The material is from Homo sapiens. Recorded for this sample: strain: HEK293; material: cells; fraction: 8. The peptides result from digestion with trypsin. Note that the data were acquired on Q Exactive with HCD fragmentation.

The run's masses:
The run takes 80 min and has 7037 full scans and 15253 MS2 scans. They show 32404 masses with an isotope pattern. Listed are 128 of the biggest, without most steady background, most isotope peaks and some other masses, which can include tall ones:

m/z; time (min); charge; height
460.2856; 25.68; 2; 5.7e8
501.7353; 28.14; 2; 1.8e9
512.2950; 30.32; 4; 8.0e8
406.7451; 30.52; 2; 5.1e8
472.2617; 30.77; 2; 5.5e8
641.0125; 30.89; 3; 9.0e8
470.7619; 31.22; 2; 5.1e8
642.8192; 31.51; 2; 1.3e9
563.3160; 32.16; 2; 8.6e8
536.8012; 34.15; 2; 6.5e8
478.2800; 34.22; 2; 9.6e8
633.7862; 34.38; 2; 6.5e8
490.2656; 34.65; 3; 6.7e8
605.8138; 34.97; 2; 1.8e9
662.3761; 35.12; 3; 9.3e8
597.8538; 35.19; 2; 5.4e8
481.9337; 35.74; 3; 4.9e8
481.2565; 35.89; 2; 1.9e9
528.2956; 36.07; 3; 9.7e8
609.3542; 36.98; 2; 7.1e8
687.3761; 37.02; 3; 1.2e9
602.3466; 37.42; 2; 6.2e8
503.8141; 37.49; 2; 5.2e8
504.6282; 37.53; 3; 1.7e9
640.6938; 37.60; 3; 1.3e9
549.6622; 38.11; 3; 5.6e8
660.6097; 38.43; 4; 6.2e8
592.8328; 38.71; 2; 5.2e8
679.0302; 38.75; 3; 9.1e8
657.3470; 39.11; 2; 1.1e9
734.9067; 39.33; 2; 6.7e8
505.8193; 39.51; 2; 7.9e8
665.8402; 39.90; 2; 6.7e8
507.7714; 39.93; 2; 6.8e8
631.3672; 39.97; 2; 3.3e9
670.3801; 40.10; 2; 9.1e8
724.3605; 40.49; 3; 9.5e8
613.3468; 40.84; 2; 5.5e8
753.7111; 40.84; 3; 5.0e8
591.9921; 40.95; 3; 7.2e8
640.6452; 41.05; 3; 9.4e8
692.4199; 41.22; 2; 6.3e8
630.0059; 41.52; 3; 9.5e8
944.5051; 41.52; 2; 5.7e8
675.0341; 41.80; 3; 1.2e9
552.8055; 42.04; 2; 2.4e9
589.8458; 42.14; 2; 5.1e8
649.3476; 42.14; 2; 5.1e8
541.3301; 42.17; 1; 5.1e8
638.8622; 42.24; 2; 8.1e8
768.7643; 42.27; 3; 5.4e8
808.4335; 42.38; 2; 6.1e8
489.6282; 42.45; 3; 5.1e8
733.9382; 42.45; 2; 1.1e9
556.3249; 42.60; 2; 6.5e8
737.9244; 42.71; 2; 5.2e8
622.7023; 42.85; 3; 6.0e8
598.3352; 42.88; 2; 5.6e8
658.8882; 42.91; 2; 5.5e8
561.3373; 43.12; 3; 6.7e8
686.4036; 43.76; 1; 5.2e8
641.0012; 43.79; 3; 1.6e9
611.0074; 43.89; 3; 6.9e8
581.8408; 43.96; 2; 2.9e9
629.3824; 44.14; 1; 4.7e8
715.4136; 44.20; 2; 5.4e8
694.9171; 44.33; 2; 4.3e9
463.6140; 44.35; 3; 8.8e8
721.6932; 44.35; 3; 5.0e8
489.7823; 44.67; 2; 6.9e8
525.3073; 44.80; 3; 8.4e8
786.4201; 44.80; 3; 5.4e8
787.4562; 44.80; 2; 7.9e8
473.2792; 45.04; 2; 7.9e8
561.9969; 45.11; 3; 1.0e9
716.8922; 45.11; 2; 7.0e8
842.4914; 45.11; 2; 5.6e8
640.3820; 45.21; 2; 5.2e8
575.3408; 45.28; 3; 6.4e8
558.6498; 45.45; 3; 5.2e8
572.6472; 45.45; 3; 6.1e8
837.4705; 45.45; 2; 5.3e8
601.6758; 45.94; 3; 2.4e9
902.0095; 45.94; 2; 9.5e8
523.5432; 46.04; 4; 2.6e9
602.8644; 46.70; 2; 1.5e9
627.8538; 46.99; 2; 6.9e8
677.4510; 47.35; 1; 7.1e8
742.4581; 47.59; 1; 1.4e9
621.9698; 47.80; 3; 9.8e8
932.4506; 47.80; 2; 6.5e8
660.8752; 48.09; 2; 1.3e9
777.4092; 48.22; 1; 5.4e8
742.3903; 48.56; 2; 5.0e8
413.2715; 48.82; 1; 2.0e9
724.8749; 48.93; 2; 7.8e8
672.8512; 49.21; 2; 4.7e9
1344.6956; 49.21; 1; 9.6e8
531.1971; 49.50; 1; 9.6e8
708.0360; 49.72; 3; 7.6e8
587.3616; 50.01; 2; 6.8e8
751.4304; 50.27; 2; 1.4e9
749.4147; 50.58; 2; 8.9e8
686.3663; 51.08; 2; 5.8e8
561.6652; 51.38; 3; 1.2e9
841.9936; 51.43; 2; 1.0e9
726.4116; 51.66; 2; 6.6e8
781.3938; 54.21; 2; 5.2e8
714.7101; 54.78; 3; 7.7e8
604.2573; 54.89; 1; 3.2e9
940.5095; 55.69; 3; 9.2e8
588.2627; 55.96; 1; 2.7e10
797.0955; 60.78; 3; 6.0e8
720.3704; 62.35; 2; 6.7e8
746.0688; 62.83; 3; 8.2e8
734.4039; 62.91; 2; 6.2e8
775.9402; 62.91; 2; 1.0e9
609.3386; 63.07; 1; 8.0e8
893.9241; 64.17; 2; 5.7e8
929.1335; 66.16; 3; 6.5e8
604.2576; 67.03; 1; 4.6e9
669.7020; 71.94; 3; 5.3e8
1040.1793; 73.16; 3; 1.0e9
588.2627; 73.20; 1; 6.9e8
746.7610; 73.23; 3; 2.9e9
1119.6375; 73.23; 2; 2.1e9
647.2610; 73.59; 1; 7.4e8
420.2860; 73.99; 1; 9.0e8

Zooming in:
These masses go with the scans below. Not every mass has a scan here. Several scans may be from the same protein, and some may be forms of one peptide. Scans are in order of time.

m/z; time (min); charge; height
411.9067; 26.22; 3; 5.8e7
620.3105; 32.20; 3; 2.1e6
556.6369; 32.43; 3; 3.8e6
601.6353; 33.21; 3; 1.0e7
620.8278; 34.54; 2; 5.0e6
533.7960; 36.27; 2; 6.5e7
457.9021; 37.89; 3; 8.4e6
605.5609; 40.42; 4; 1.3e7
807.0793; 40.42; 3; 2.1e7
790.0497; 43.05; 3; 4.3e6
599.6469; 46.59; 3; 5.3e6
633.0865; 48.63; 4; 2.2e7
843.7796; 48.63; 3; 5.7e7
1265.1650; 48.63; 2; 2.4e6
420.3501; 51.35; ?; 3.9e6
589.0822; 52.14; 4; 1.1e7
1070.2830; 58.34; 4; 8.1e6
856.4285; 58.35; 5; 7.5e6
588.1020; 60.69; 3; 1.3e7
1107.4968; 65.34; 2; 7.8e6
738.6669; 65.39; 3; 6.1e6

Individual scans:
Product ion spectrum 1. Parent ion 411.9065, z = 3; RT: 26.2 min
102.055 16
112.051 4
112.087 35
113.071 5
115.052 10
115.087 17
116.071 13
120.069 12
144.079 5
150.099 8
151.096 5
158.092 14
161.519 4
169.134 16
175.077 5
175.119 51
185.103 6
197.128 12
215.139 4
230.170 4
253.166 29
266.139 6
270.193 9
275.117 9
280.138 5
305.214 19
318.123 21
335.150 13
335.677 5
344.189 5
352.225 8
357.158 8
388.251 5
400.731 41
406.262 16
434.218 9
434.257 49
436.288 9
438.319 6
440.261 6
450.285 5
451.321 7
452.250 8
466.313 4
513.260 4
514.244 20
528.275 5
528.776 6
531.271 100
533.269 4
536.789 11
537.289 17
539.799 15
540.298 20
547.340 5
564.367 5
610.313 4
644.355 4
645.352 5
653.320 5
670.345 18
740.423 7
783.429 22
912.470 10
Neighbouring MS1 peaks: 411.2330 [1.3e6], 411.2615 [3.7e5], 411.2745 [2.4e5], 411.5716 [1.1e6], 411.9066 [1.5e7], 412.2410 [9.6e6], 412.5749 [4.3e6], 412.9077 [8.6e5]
Peak identities: imm. E = 102.055, imm. R-NH3 = 112.087, y1-NH3 = 158.092, internal-PV-CO = 169.134, y1 = 175.119, internal-PV = 197.128, y4++ = 266.139, internal-IR = 270.193, intact tag = 305.214, y2-NH3 = 318.123, y2 = 335.150, y5-NH3++ = 335.677, y5++ = 344.189, b3++ = 352.225, internal-PVC(cam) = 357.158, y6++ = 400.731, a1 = 406.262, y3 = 434.218, b1 = 434.257, b5++ = 450.285, internal-IRPV = 466.313, y4-H2O = 513.260, y4-NH3 = 514.244, y4 = 531.271, b2 = 547.340, y5-NH3 = 670.345, y6-NH3 = 783.429
Sequence: (tmtpro)-EIRPVC(cam)R (99%)
Source protein: Spliceosome RNA helicase DDX39B (DDX39B, Q13838)

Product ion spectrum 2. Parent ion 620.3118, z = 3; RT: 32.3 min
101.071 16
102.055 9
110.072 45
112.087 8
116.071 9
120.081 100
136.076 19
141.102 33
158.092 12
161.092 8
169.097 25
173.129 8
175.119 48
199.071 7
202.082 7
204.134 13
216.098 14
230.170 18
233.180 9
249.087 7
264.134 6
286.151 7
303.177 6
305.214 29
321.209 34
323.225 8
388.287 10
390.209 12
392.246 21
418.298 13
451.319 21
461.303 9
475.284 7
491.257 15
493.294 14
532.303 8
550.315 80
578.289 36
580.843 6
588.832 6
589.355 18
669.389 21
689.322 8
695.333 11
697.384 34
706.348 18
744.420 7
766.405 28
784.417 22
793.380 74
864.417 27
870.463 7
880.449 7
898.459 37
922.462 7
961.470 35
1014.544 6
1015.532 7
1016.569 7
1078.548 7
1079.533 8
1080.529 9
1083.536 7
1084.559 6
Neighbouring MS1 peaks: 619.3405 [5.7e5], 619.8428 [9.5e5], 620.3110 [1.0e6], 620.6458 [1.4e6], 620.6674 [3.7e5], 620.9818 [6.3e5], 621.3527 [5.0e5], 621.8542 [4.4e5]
Peak identities: imm. Q = 101.071, imm. R-NH3 = 112.087, imm. F = 120.081, internal-PA-CO = 141.102, y1-NH3 = 158.092, internal-PA = 169.097, y1 = 175.119, internal-SN = 202.082, internal-SQ = 216.098, y2-NH3 = 286.151, y2 = 303.177, intact tag = 305.214, y3 = 390.209, b1 = 392.246, b2-H2O = 475.284, y4 = 491.257, b2 = 493.294, b3-H2O = 532.303, b3 = 550.315, y5 = 578.289, a4 = 669.389, y6-NH3 = 689.322, b4 = 697.384, y6 = 706.348, b5-H2O = 766.405, b5 = 784.417, y7 = 793.380, y8 = 864.417, a6 = 870.463, b6-H2O = 880.449, b6 = 898.459, y9 = 961.470
Sequence: (tmtpro)-STGFSNPASQSTSQR (99%)
Source protein: Coiled-coil domain-containing protein 28A (CCDC28A, Q8IWP9)

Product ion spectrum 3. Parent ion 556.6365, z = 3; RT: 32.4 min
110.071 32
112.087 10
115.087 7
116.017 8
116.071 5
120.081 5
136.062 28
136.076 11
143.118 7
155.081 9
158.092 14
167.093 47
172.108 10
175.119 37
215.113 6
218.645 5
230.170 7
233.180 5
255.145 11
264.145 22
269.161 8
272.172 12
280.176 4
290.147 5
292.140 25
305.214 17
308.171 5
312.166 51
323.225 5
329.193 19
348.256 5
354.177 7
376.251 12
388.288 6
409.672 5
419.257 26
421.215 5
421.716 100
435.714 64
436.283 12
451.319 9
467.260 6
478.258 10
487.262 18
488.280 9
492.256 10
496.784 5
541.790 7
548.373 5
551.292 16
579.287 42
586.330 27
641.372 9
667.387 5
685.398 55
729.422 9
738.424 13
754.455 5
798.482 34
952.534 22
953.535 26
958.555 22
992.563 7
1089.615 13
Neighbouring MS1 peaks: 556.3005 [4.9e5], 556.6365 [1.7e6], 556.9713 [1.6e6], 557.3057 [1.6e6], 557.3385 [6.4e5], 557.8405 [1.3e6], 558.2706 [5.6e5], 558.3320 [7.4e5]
Peak identities: imm. H = 110.071, imm. R-NH3 = 112.087, internal-PG = 155.081, y1-NH3 = 158.092, y1 = 175.119, y2-NH3 = 215.113, internal-PH(cam)-CO = 264.145, internal-H(cam)I-CO = 280.176, internal-PH(cam) = 292.140, intact tag = 305.214, internal-H(cam)I = 308.171, y3-NH3 = 312.166, y3 = 329.193, b1 = 419.257, b4++ = 435.714, y5 = 487.262, b5++ = 492.256, y9++ = 496.784, b6++ = 541.790, a2 = 551.292, b2 = 579.287, y6 = 586.330, y7-H2O = 667.387, y7 = 685.398, y8 = 798.482, y9 = 992.563, y10 = 1089.615
Sequence: (tmtpro)-NC(cam)PH(cam)IVVGTPGR (90%)
Source protein: Spliceosome RNA helicase DDX39B (DDX39B, Q13838)

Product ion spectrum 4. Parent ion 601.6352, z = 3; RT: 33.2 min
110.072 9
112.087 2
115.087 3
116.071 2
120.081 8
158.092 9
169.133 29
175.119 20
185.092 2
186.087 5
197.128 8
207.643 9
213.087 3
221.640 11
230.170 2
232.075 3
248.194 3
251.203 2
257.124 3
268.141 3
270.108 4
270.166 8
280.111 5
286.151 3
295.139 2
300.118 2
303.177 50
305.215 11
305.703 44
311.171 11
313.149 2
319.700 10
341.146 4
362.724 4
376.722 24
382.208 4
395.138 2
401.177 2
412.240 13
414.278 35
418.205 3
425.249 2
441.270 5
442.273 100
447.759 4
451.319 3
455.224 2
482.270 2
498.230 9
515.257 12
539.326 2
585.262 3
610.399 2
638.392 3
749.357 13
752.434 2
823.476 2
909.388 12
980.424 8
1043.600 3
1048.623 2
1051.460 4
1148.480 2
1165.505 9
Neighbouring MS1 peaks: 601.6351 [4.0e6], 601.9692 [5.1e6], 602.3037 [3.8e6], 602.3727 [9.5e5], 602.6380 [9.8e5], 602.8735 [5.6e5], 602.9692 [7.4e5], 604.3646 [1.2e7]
Peak identities: imm. H = 110.072, imm. R-NH3 = 112.087, imm. F = 120.081, y1-NH3 = 158.092, internal-PV-CO = 169.133, y1 = 175.119, internal-SP = 185.092, internal-NA = 186.087, internal-PV = 197.128, internal-PD = 213.087, b1++ = 221.640, internal-AC(cam) = 232.075, internal-NAA = 257.124, internal-PDG = 270.108, b2++ = 270.166, y3-NH3 = 286.151, internal-SPD = 300.118, y3 = 303.177, intact tag = 305.215, internal-PVN = 311.171, b3++ = 319.700, internal-PDGA = 341.146, b4++ = 376.722, internal-PVNA = 382.208, internal-C(cam)FS = 395.138, y4-NH3 = 401.177, b5++ = 412.240, a1 = 414.278, y4 = 418.205, b1 = 442.273, b6++ = 447.759, y5-NH3 = 498.230, y5 = 515.257, b2 = 539.326, y6-NH3 = 585.262, a3 = 610.399, b3 = 638.392, y7 = 749.357, b4 = 752.434, b5 = 823.476, y8 = 909.388, y9 = 980.424, y10 = 1051.460, y11-NH3 = 1148.480, y11 = 1165.505
Sequence: (tmtpro)-HPVNAAC(cam)FSPDGAR (99%)
Source protein: DNA damage-binding protein 2 (DDB2, Q92466)

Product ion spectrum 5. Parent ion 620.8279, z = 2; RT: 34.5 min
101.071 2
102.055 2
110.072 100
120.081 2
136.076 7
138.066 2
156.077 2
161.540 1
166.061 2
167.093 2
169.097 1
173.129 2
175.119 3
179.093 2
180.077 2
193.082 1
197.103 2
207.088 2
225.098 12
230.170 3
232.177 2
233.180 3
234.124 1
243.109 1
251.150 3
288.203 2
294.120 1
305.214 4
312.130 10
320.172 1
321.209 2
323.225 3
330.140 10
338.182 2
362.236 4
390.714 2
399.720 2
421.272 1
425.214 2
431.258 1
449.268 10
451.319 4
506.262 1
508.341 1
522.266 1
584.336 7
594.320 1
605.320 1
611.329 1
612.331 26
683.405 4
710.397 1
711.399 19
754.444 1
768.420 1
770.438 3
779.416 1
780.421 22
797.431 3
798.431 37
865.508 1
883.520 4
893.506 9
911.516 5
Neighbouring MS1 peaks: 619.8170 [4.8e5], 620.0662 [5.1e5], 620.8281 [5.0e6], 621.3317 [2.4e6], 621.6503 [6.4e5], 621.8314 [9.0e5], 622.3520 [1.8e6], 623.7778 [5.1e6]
Peak identities: imm. H = 110.072, imm. Y = 136.076, y2 = 193.082, internal-HS-CO = 197.103, internal-HS-H2O = 207.088, internal-HS = 225.098, internal-IH = 251.150, intact tag = 305.214, y3-H2O = 312.130, internal-SIH-H2O = 320.172, y3 = 330.140, internal-SIH = 338.182, b1 = 362.236, a2 = 421.272, y4-H2O = 425.214, b2-H2O = 431.258, b2 = 449.268, a3 = 584.336, b3-H2O = 594.320, b3 = 612.331, a4 = 683.405, b4 = 711.399, a5 = 770.438, b5-H2O = 780.421, b5 = 798.431, a6 = 883.520, b6-H2O = 893.506, b6 = 911.516
Sequence: (tmtpro)-GSYVSIHSS (99%)
Source protein: Spliceosome RNA helicase DDX39B (DDX39B, Q13838) (or a close relative)

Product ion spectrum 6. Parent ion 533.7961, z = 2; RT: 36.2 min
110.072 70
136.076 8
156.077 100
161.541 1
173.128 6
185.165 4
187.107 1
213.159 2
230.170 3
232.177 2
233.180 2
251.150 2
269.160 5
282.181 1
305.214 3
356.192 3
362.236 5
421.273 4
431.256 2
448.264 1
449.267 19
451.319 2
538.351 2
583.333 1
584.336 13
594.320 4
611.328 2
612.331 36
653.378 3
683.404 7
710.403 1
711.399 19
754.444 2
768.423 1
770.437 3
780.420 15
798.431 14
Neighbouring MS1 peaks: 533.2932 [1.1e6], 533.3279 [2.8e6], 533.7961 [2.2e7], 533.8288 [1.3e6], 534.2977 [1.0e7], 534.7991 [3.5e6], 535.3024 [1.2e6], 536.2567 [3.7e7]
Against scan 5, the neutral mass is about 174.06 Da lighter. Recurring here: scan 5's b1, b2, b3, b4 and b5. Moved by the same mass: that scan's y3 to 156.077 (y1 here).
Peak identities: imm. H = 110.072, imm. Y = 136.076, y1 = 156.077, internal-VS = 187.107, y2-H2O = 251.150, y2 = 269.160, intact tag = 305.214, y3 = 356.192, b1 = 362.236, a2 = 421.273, b2-H2O = 431.256, b2 = 449.267, a3 = 584.336, b3-H2O = 594.320, b3 = 612.331, a4 = 683.404, b4 = 711.399, a5 = 770.437, b5-H2O = 780.420, b5 = 798.431
Sequence: (tmtpro)-GSYVSIH (99%)
Source protein: Spliceosome RNA helicase DDX39B (DDX39B, Q13838) (or a close relative)

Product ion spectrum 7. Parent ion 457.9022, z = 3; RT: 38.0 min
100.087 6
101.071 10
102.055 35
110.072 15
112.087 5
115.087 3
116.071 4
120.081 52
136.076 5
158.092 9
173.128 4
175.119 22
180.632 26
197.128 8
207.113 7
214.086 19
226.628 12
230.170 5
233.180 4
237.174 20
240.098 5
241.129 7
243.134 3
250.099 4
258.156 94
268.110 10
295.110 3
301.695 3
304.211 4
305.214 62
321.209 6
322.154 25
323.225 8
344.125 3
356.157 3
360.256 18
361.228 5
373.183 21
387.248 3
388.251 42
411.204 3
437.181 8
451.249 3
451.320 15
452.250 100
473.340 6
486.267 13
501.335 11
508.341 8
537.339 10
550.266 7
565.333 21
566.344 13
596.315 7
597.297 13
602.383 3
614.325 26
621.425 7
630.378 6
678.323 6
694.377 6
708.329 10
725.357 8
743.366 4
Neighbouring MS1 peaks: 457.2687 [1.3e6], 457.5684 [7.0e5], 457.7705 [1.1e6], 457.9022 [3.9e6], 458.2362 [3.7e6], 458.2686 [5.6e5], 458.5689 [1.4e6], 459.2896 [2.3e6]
Peak identities: imm. Q = 101.071, imm. E = 102.055, imm. R-NH3 = 112.087, y1-NH3 = 158.092, y1 = 175.119, y2-CH4SO = 258.156, intact tag = 305.214, y2 = 322.154, y3-CH4SO = 373.183, y3 = 437.181, b1 = 452.250, y4-CH4SO = 486.267, b2-CH4SO = 501.335, a2 = 537.339, y4 = 550.266, b2 = 565.333, y5-CH4SO = 614.325, b3-CH4SO = 630.378, y5 = 678.323, b3 = 694.377, y6-CH4SO = 743.366
Sequence: (tmtpro)-M(ox)LEQLDM(ox)R (99%)
Source protein: Spliceosome RNA helicase DDX39B (DDX39B, Q13838) (or a close relative)

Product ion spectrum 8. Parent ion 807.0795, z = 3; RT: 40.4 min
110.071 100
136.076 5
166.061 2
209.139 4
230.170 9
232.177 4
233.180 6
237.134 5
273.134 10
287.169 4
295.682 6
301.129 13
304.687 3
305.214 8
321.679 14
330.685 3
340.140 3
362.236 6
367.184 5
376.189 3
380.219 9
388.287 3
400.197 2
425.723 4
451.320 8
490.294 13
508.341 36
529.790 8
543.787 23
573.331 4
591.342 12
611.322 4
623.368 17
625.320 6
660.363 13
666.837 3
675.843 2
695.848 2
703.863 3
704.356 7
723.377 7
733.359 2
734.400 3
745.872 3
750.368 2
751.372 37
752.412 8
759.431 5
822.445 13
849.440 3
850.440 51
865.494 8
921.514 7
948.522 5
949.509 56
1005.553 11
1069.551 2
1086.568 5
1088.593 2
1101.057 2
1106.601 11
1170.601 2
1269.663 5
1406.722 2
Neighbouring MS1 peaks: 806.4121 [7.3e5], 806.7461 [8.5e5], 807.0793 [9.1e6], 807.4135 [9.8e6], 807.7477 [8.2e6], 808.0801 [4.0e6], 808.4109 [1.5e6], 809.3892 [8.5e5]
Peak identities: imm. H = 110.071, imm. Y = 136.076, internal-VH-CO = 209.139, internal-VH = 237.134, internal-HY-CO = 273.134, internal-HY = 301.129, intact tag = 305.214, b1 = 362.236, internal-VHY = 400.197, y1 = 451.320, b2 = 490.294, y2 = 508.341, b7++ = 543.787, b3-H2O = 573.331, b3 = 591.342, y3 = 623.368, b8++ = 625.320, b9-H2O++ = 666.837, b9++ = 675.843, b10++ = 704.356, a4 = 723.377, b4-H2O = 733.359, y4-H2O = 734.400, b4 = 751.372, y4 = 752.412, a5 = 822.445, b5 = 850.440, y5 = 865.494, a6 = 921.514, b6 = 949.509, y7-CH4SO = 1005.553, y7 = 1069.551, b7 = 1086.568, y8-CH4SO = 1106.601, y8 = 1170.601, y9-CH4SO = 1269.663, y10-CH4SO = 1406.722
Sequence: (tmtpro)-GQTC(cam)VVHYTGM(ox)LEDGK(tmtpro) (99%)
Source protein: Peptidyl-prolyl cis-trans isomerase FKBP1A (FKBP1A, P62942)

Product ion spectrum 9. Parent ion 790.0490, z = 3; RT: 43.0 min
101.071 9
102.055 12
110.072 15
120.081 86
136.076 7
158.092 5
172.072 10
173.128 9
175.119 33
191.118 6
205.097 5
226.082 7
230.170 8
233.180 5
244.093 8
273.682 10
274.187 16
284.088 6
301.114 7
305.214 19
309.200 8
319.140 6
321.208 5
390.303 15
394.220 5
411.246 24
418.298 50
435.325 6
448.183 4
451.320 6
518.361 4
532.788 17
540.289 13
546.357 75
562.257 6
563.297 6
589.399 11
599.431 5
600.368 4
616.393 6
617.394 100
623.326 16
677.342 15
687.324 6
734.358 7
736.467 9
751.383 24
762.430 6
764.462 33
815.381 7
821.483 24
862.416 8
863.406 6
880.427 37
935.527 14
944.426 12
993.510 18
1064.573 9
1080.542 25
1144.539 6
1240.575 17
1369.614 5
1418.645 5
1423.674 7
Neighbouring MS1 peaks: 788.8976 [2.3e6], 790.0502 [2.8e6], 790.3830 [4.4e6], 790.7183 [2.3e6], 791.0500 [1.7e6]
Peak identities: imm. Q = 101.071, imm. E = 102.055, imm. H = 110.072, imm. F = 120.081, y1-NH3 = 158.092, internal-GN = 172.072, y1 = 175.119, internal-FG = 205.097, internal-NE-H2O = 226.082, internal-NE = 244.093, y2 = 274.187, internal-GNE = 301.114, intact tag = 305.214, internal-FGN = 319.140, a1 = 390.303, y3-NH3 = 394.220, y3 = 411.246, b1 = 418.298, internal-FGNE = 448.183, a2 = 518.361, y4 = 540.289, b2 = 546.357, a3 = 589.399, b3-NH3 = 600.368, b3 = 617.394, y5-CH4SO = 623.326, y5 = 687.324, a4 = 736.467, y6-CH4SO = 751.383, b4 = 764.462, y6 = 815.381, b5 = 821.483, y7-CH4SO = 880.427, b6 = 935.527, y7 = 944.426, y8-CH4SO = 993.510, b7 = 1064.573, y9-CH4SO = 1080.542, y9 = 1144.539, y10-CH4SO = 1240.575, y11-CH4SO = 1369.614
Sequence: (tmtpro)-LQAFGNEC(cam)SIEQM(ox)EHVR (99%)
Source protein: Coiled-coil domain-containing protein 28A (CCDC28A, Q8IWP9)

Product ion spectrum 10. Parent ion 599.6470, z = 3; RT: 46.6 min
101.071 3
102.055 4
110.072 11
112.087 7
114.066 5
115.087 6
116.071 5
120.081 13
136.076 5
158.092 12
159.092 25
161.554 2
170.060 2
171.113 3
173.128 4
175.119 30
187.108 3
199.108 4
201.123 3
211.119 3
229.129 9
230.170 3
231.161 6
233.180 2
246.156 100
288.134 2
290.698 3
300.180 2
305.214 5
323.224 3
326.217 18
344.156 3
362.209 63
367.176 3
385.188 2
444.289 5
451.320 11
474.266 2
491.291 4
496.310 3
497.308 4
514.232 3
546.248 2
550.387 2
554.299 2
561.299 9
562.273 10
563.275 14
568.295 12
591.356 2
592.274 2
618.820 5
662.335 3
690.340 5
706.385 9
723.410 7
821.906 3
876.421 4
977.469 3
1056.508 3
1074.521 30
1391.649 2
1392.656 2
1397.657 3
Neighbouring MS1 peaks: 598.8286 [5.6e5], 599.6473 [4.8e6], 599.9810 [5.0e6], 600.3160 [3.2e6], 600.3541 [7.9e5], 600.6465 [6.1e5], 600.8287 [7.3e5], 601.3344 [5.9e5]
Peak identities: imm. E = 102.055, imm. R-NH3 = 112.087, imm. F = 120.081, y1-NH3 = 158.092, imm. W = 159.092, internal-PT-CO = 171.113, internal-SL-CO = 173.128, y1 = 175.119, internal-PT = 199.108, internal-SL = 201.123, y2-NH3 = 229.129, b1++ = 231.161, y2 = 246.156, internal-TW = 288.134, intact tag = 305.214, y3-NH3 = 344.156, b3++ = 362.209, internal-PTW-H2O = 367.176, internal-PTW = 385.188, y4 = 474.266, internal-PTWE = 514.232, b6++ = 554.299, y5 = 561.299, b2-NH3 = 591.356, b7++ = 618.820, b8++ = 662.335, y6 = 690.340, b3-NH3 = 706.385, b3 = 723.410, y7 = 876.421, y8 = 977.469, y9-H2O = 1056.508, y9 = 1074.521
Sequence: (tmtpro)-RFDPTWESLDAR (99%)
Source protein: Plasma alpha-L-fucosidase (FUCA2, Q9BTY2)

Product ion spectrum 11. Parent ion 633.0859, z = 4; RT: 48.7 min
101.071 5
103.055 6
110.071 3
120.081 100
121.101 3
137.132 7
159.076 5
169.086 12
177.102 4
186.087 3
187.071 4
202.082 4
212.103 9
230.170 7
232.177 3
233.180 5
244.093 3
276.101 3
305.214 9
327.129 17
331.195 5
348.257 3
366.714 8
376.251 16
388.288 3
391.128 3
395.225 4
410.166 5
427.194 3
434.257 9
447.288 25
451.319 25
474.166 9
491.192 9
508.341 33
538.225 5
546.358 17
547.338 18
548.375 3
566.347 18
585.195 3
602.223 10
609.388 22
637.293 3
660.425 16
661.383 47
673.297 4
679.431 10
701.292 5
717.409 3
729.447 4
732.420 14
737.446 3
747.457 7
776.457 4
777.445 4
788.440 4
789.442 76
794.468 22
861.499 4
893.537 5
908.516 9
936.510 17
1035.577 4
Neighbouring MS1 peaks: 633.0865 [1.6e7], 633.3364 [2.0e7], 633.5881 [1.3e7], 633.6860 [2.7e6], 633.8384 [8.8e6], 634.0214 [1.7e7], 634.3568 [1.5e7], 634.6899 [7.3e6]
Peak identities: imm. Q = 101.071, imm. F = 120.081, internal-TG = 159.076, internal-GQ = 186.087, internal-DA = 187.071, internal-PN = 212.103, internal-DAG = 244.093, internal-M(ox)Q = 276.101, intact tag = 305.214, internal-PND = 327.129, a1 = 348.257, b1 = 376.251, internal-DM(ox)Q = 391.128, b2 = 447.288, y1 = 451.319, internal-PNDM(ox) = 474.166, y2 = 508.341, b3 = 546.358, internal-PNDM(ox)Q = 602.223, y3 = 609.388, b4 = 661.383, internal-PNDM(ox)QV = 701.292, b5 = 732.420, y4 = 737.446, y5-H2O = 776.457, y5-NH3 = 777.445, b6 = 789.442, y5 = 794.468, y6 = 893.537, a7 = 908.516, b7 = 936.510, b8 = 1035.577
Sequence: (tmtpro)-AAVDAGFVPNDM(ox)QVGQTGK(tmtpro) (99%)
Source protein: Electron transfer flavoprotein subunit alpha, mitochondrial (ETFA, P13804)

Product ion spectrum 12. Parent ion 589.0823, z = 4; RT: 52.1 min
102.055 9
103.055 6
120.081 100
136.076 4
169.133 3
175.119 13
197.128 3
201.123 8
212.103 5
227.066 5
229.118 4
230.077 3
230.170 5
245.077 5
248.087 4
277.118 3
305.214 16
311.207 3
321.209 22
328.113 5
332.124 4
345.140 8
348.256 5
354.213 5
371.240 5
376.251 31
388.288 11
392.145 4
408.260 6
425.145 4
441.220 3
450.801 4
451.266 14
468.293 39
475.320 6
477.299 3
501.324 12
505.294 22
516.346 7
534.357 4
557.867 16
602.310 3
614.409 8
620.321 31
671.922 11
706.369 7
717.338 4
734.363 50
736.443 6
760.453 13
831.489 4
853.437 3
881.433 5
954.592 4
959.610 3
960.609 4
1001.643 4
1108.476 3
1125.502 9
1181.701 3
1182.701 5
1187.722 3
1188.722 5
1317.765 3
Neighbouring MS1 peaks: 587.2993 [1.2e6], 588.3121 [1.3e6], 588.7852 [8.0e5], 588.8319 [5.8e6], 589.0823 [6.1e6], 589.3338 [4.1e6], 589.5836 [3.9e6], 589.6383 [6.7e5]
Peak identities: imm. E = 102.055, imm. F = 120.081, internal-PV-CO = 169.133, y1 = 175.119, internal-PV = 197.128, internal-DI-CO = 201.123, internal-ED-H2O = 227.066, internal-DI = 229.118, internal-DN = 230.077, internal-ED = 245.077, internal-FE = 277.118, intact tag = 305.214, a1 = 348.256, y3-NH3 = 354.213, y3 = 371.240, b1 = 376.251, internal-FED = 392.145, y5++ = 450.801, y4-NH3 = 451.266, y4 = 468.293, a2 = 477.299, y6++ = 501.324, b2 = 505.294, internal-TK(tmtpro)-H2O = 516.346, internal-TK(tmtpro) = 534.357, y7++ = 557.867, b3-H2O = 602.310, y8++ = 614.409, b3 = 620.321, y9++ = 671.922, a4 = 706.369, b4-NH3 = 717.338, b4 = 734.363, y10++ = 736.443, a5 = 853.437, b5 = 881.433, y6 = 1001.643, b7-NH3 = 1108.476, b7 = 1125.502
Sequence: (tmtpro)-AEDNFEDIITK(tmtpro)PPVR via the M+1 peak (99%)
Source protein: Cytoplasmic dynein 1 light intermediate chain 1 (DYNC1LI1, Q9Y6G9)

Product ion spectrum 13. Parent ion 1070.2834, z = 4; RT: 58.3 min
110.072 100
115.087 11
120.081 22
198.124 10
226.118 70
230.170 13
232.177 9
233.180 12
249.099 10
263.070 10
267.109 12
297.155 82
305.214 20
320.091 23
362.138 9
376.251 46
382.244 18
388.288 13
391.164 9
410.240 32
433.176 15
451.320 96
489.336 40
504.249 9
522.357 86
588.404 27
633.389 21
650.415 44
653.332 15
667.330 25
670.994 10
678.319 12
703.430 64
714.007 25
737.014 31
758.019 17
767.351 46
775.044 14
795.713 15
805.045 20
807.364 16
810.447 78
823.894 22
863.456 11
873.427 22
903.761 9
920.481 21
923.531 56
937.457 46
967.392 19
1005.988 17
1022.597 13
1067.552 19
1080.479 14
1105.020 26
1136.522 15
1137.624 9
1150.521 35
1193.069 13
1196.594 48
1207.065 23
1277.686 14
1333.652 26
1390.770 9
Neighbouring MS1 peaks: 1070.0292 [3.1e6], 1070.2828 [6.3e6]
Peak identities: imm. H = 110.072, imm. F = 120.081, internal-PQ-CO = 198.124, internal-PQ = 226.118, internal-EH-H2O = 249.099, internal-M(ox)D = 263.070, internal-EH = 267.109, internal-PQA = 297.155, intact tag = 305.214, internal-GM(ox)D = 320.091, internal-M(ox)DV = 362.138, b1 = 376.251, internal-IPQA = 410.240, internal-LGM(ox)D = 433.176, y1 = 451.320, b2 = 489.336, y2 = 522.357, b3 = 588.404, y3-NH3 = 633.389, y3 = 650.415, b9++ = 667.330, b15+++ = 670.994, internal-PSEVQH = 678.319, b4 = 703.430, b16+++ = 714.007, b17+++ = 767.351, b18+++ = 805.045, y4 = 810.447, b12++ = 823.894, b5 = 863.456, b13++ = 873.427, b21+++ = 903.761, b6 = 920.481, y5 = 923.531, b14++ = 937.457, b15++ = 1005.988, y6 = 1022.597, b7 = 1067.552, y7 = 1137.624, b17++ = 1150.521, b8 = 1196.594, b18++ = 1207.065, y9-CH4SO = 1277.686, b9 = 1333.652, y10-CH4SO = 1390.770
Sequence: (tmtpro)-AIVDC(cam)GFEHPSEVQHEC(cam)IPQAILGM(ox)DVLC(cam)QAK(tmtpro) via the M+2 peak (95%)
Source protein: Spliceosome RNA helicase DDX39B (DDX39B, Q13838) (or a close relative)

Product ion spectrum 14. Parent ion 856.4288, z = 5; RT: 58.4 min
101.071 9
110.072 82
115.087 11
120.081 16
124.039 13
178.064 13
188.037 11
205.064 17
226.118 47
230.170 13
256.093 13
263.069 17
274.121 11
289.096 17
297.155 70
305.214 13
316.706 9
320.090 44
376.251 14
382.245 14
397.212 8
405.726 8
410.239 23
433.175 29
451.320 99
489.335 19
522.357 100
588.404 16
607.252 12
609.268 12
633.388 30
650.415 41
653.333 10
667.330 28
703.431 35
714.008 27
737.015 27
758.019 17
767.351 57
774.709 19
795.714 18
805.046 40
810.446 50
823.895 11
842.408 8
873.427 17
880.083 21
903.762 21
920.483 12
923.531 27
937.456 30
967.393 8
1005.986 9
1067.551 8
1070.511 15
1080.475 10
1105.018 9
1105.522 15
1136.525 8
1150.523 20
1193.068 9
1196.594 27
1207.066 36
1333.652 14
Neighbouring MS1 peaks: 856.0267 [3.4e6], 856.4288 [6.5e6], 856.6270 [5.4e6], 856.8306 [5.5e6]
Peak identities: imm. Q = 101.071, imm. H = 110.072, imm. F = 120.081, internal-GM(ox) = 205.064, internal-PQ = 226.118, internal-M(ox)D = 263.069, internal-C(cam)I = 274.121, internal-C(cam)Q = 289.096, internal-PQA = 297.155, intact tag = 305.214, internal-GM(ox)D = 320.090, b1 = 376.251, y4-NH3++ = 397.212, y4++ = 405.726, internal-IPQA = 410.239, internal-LGM(ox)D = 433.175, y1 = 451.320, b2 = 489.335, y2 = 522.357, b3 = 588.404, y3-NH3 = 633.388, y3 = 650.415, b9++ = 667.330, b4 = 703.431, b16+++ = 714.008, b17+++ = 767.351, b18+++ = 805.046, y4 = 810.446, b12++ = 823.895, b13++ = 873.427, b20+++ = 880.083, b21+++ = 903.762, b6 = 920.483, y5 = 923.531, b14++ = 937.456, b15++ = 1005.986, b7 = 1067.551, b16++ = 1070.511, b17++ = 1150.523, b8 = 1196.594, b18++ = 1207.066, b9 = 1333.652
Sequence: (tmtpro)-AIVDC(cam)GFEHPSEVQHEC(cam)IPQAILGM(ox)DVLC(cam)QAK(tmtpro) via the M+2 peak (98%)
Source protein: Spliceosome RNA helicase DDX39B (DDX39B, Q13838) (or a close relative)

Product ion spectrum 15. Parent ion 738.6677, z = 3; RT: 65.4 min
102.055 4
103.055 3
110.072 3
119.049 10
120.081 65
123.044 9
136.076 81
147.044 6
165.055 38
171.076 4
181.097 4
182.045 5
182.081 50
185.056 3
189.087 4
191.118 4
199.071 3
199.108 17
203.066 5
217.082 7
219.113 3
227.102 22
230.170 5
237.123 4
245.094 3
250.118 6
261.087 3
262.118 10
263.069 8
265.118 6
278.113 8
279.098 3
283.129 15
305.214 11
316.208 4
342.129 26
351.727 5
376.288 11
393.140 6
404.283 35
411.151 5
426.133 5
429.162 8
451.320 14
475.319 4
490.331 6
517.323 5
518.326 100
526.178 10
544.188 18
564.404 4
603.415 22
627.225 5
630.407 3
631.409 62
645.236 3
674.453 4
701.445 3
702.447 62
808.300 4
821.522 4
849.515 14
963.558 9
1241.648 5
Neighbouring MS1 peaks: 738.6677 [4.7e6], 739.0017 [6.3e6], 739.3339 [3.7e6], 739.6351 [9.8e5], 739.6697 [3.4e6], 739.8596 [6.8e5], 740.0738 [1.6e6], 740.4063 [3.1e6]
Peak identities: imm. E = 102.055, imm. F = 120.081, imm. Y = 136.076, y1 = 182.081, internal-DS-H2O = 185.056, internal-DT-CO = 189.087, internal-AF-CO = 191.118, internal-DT-H2O = 199.071, internal-PE-CO = 199.108, internal-DS = 203.066, internal-DT = 217.082, internal-AF = 219.113, internal-PE = 227.102, internal-M(ox)P = 245.094, internal-NY-CO = 250.118, internal-FN = 262.118, internal-DM(ox) = 263.069, y2-H2O = 265.118, internal-NY = 278.113, internal-YD = 279.098, y2 = 283.129, intact tag = 305.214, internal-PED = 342.129, a1 = 376.288, internal-NYD = 393.140, b1 = 404.283, internal-YDM(ox) = 426.133, internal-PEDS = 429.162, a2 = 490.331, b2 = 518.326, internal-PEDSD = 544.188, a3 = 603.415, b3 = 631.409, internal-PEDSDT = 645.236, a4 = 674.453, b4 = 702.447, y7-H2O = 808.300, a5 = 821.522, b5 = 849.515, b6 = 963.558, b8 = 1241.648
Sequence: (tmtpro)-VNIAFNYDM(ox)PEDSDTY (99%)
Source protein: Spliceosome RNA helicase DDX39B (DDX39B, Q13838)

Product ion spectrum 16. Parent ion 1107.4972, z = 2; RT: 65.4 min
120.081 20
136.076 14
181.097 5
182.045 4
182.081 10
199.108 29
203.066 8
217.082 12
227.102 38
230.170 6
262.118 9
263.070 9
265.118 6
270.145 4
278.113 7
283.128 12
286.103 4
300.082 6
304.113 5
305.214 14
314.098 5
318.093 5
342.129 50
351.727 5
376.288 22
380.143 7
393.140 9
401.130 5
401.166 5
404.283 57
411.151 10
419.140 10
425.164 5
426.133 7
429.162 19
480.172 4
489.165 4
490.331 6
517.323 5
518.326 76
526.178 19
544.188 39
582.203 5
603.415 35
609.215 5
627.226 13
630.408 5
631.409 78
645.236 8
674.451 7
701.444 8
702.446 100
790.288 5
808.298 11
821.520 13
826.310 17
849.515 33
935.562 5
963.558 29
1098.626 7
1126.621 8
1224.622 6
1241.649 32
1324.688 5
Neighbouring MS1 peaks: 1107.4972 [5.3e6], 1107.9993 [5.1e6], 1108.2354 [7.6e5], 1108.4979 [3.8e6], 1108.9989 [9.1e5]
Same neutral mass as scan 15, in a different charge state and at about the same time. The peaks in common include scan 15's b2, b3, b4, b5, b6, b8, y1 and y2.
Peak identities: imm. F = 120.081, imm. Y = 136.076, y1 = 182.081, internal-PE-CO = 199.108, internal-DS = 203.066, internal-DT = 217.082, internal-PE = 227.102, internal-FN = 262.118, internal-DM(ox) = 263.070, y2-H2O = 265.118, internal-NY = 278.113, y2 = 283.128, internal-SDT-H2O = 286.103, internal-DSD-H2O = 300.082, internal-SDT = 304.113, intact tag = 305.214, internal-DSD = 318.093, internal-PED = 342.129, a1 = 376.288, y3-H2O = 380.143, internal-NYD = 393.140, b1 = 404.283, internal-DSDT = 419.140, internal-YDM(ox) = 426.133, internal-PEDS = 429.162, internal-DM(ox)PE = 489.165, a2 = 490.331, b2 = 518.326, internal-PEDSD = 544.188, y5-H2O = 582.203, a3 = 603.415, b3 = 631.409, internal-PEDSDT = 645.236, a4 = 674.451, b4 = 702.446, y7-H2O = 808.298, a5 = 821.520, y7 = 826.310, b5 = 849.515, a6 = 935.562, b6 = 963.558, a7 = 1098.626, b7 = 1126.621, b8-NH3 = 1224.622, b8 = 1241.649, b9-CH4SO = 1324.688
Sequence: (tmtpro)-VNIAFNYDM(ox)PEDSDTY (99%)
Source protein: Spliceosome RNA helicase DDX39B (DDX39B, Q13838)

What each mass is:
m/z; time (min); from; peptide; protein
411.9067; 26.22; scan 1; (tmtpro)-EIRPVC(cam)R; DDX39B
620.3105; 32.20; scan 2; (tmtpro)-STGFSNPASQSTSQR; CCDC28A
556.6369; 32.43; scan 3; (tmtpro)-NC(cam)PH(cam)IVVGTPGR; DDX39B
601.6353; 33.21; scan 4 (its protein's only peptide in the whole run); (tmtpro)-HPVNAAC(cam)FSPDGAR; DDB2 (rests on one peptide)
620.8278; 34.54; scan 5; (tmtpro)-GSYVSIHSS; DDX39B (or a close relative)
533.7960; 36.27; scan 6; (tmtpro)-GSYVSIH; DDX39B (or a close relative)
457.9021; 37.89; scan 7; (tmtpro)-M(ox)LEQLDM(ox)R; DDX39B (or a close relative)
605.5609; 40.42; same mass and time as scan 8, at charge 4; (tmtpro)-GQTC(cam)VVHYTGM(ox)LEDGK(tmtpro); FKBP1A
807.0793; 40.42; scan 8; (tmtpro)-GQTC(cam)VVHYTGM(ox)LEDGK(tmtpro); FKBP1A
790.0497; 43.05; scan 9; (tmtpro)-LQAFGNEC(cam)SIEQM(ox)EHVR; CCDC28A
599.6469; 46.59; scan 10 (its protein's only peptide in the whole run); (tmtpro)-RFDPTWESLDAR; FUCA2 (rests on one peptide)
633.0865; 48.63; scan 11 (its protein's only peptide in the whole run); (tmtpro)-AAVDAGFVPNDM(ox)QVGQTGK(tmtpro); ETFA (rests on one peptide)
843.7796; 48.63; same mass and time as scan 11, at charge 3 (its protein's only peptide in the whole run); (tmtpro)-AAVDAGFVPNDM(ox)QVGQTGK(tmtpro); ETFA (rests on one peptide)
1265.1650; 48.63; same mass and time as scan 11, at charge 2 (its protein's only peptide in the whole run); (tmtpro)-AAVDAGFVPNDM(ox)QVGQTGK(tmtpro); ETFA (rests on one peptide)
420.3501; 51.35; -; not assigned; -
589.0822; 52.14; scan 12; (tmtpro)-AEDNFEDIITK(tmtpro)PPVR via the M+1 peak; DYNC1LI1
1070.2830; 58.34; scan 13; (tmtpro)-AIVDC(cam)GFEHPSEVQHEC(cam)IPQAILGM(ox)DVLC(cam)QAK(tmtpro) via the M+2 peak; DDX39B (or a close relative)
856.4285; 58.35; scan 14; (tmtpro)-AIVDC(cam)GFEHPSEVQHEC(cam)IPQAILGM(ox)DVLC(cam)QAK(tmtpro) via the M+2 peak; DDX39B (or a close relative)
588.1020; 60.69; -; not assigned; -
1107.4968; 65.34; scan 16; (tmtpro)-VNIAFNYDM(ox)PEDSDTY; DDX39B
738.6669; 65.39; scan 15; (tmtpro)-VNIAFNYDM(ox)PEDSDTY; DDX39B

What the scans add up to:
- Scans 1, 3, 5, 6, 7, 13, 14, 15 and 16: 7 peptides of Spliceosome RNA helicase DDX39B (DDX39B, Q13838). These scans cover residues 37-45, 59-90, 164-175, 201-208, 234-240 and 356-371 of its 428 residues. 4 of the peptides could also come from a close relative.
- Scans 2 and 9: 2 peptides of Coiled-coil domain-containing protein 28A (CCDC28A, Q8IWP9). These scans cover residues 124-138 and 194-210 of its 274 residues.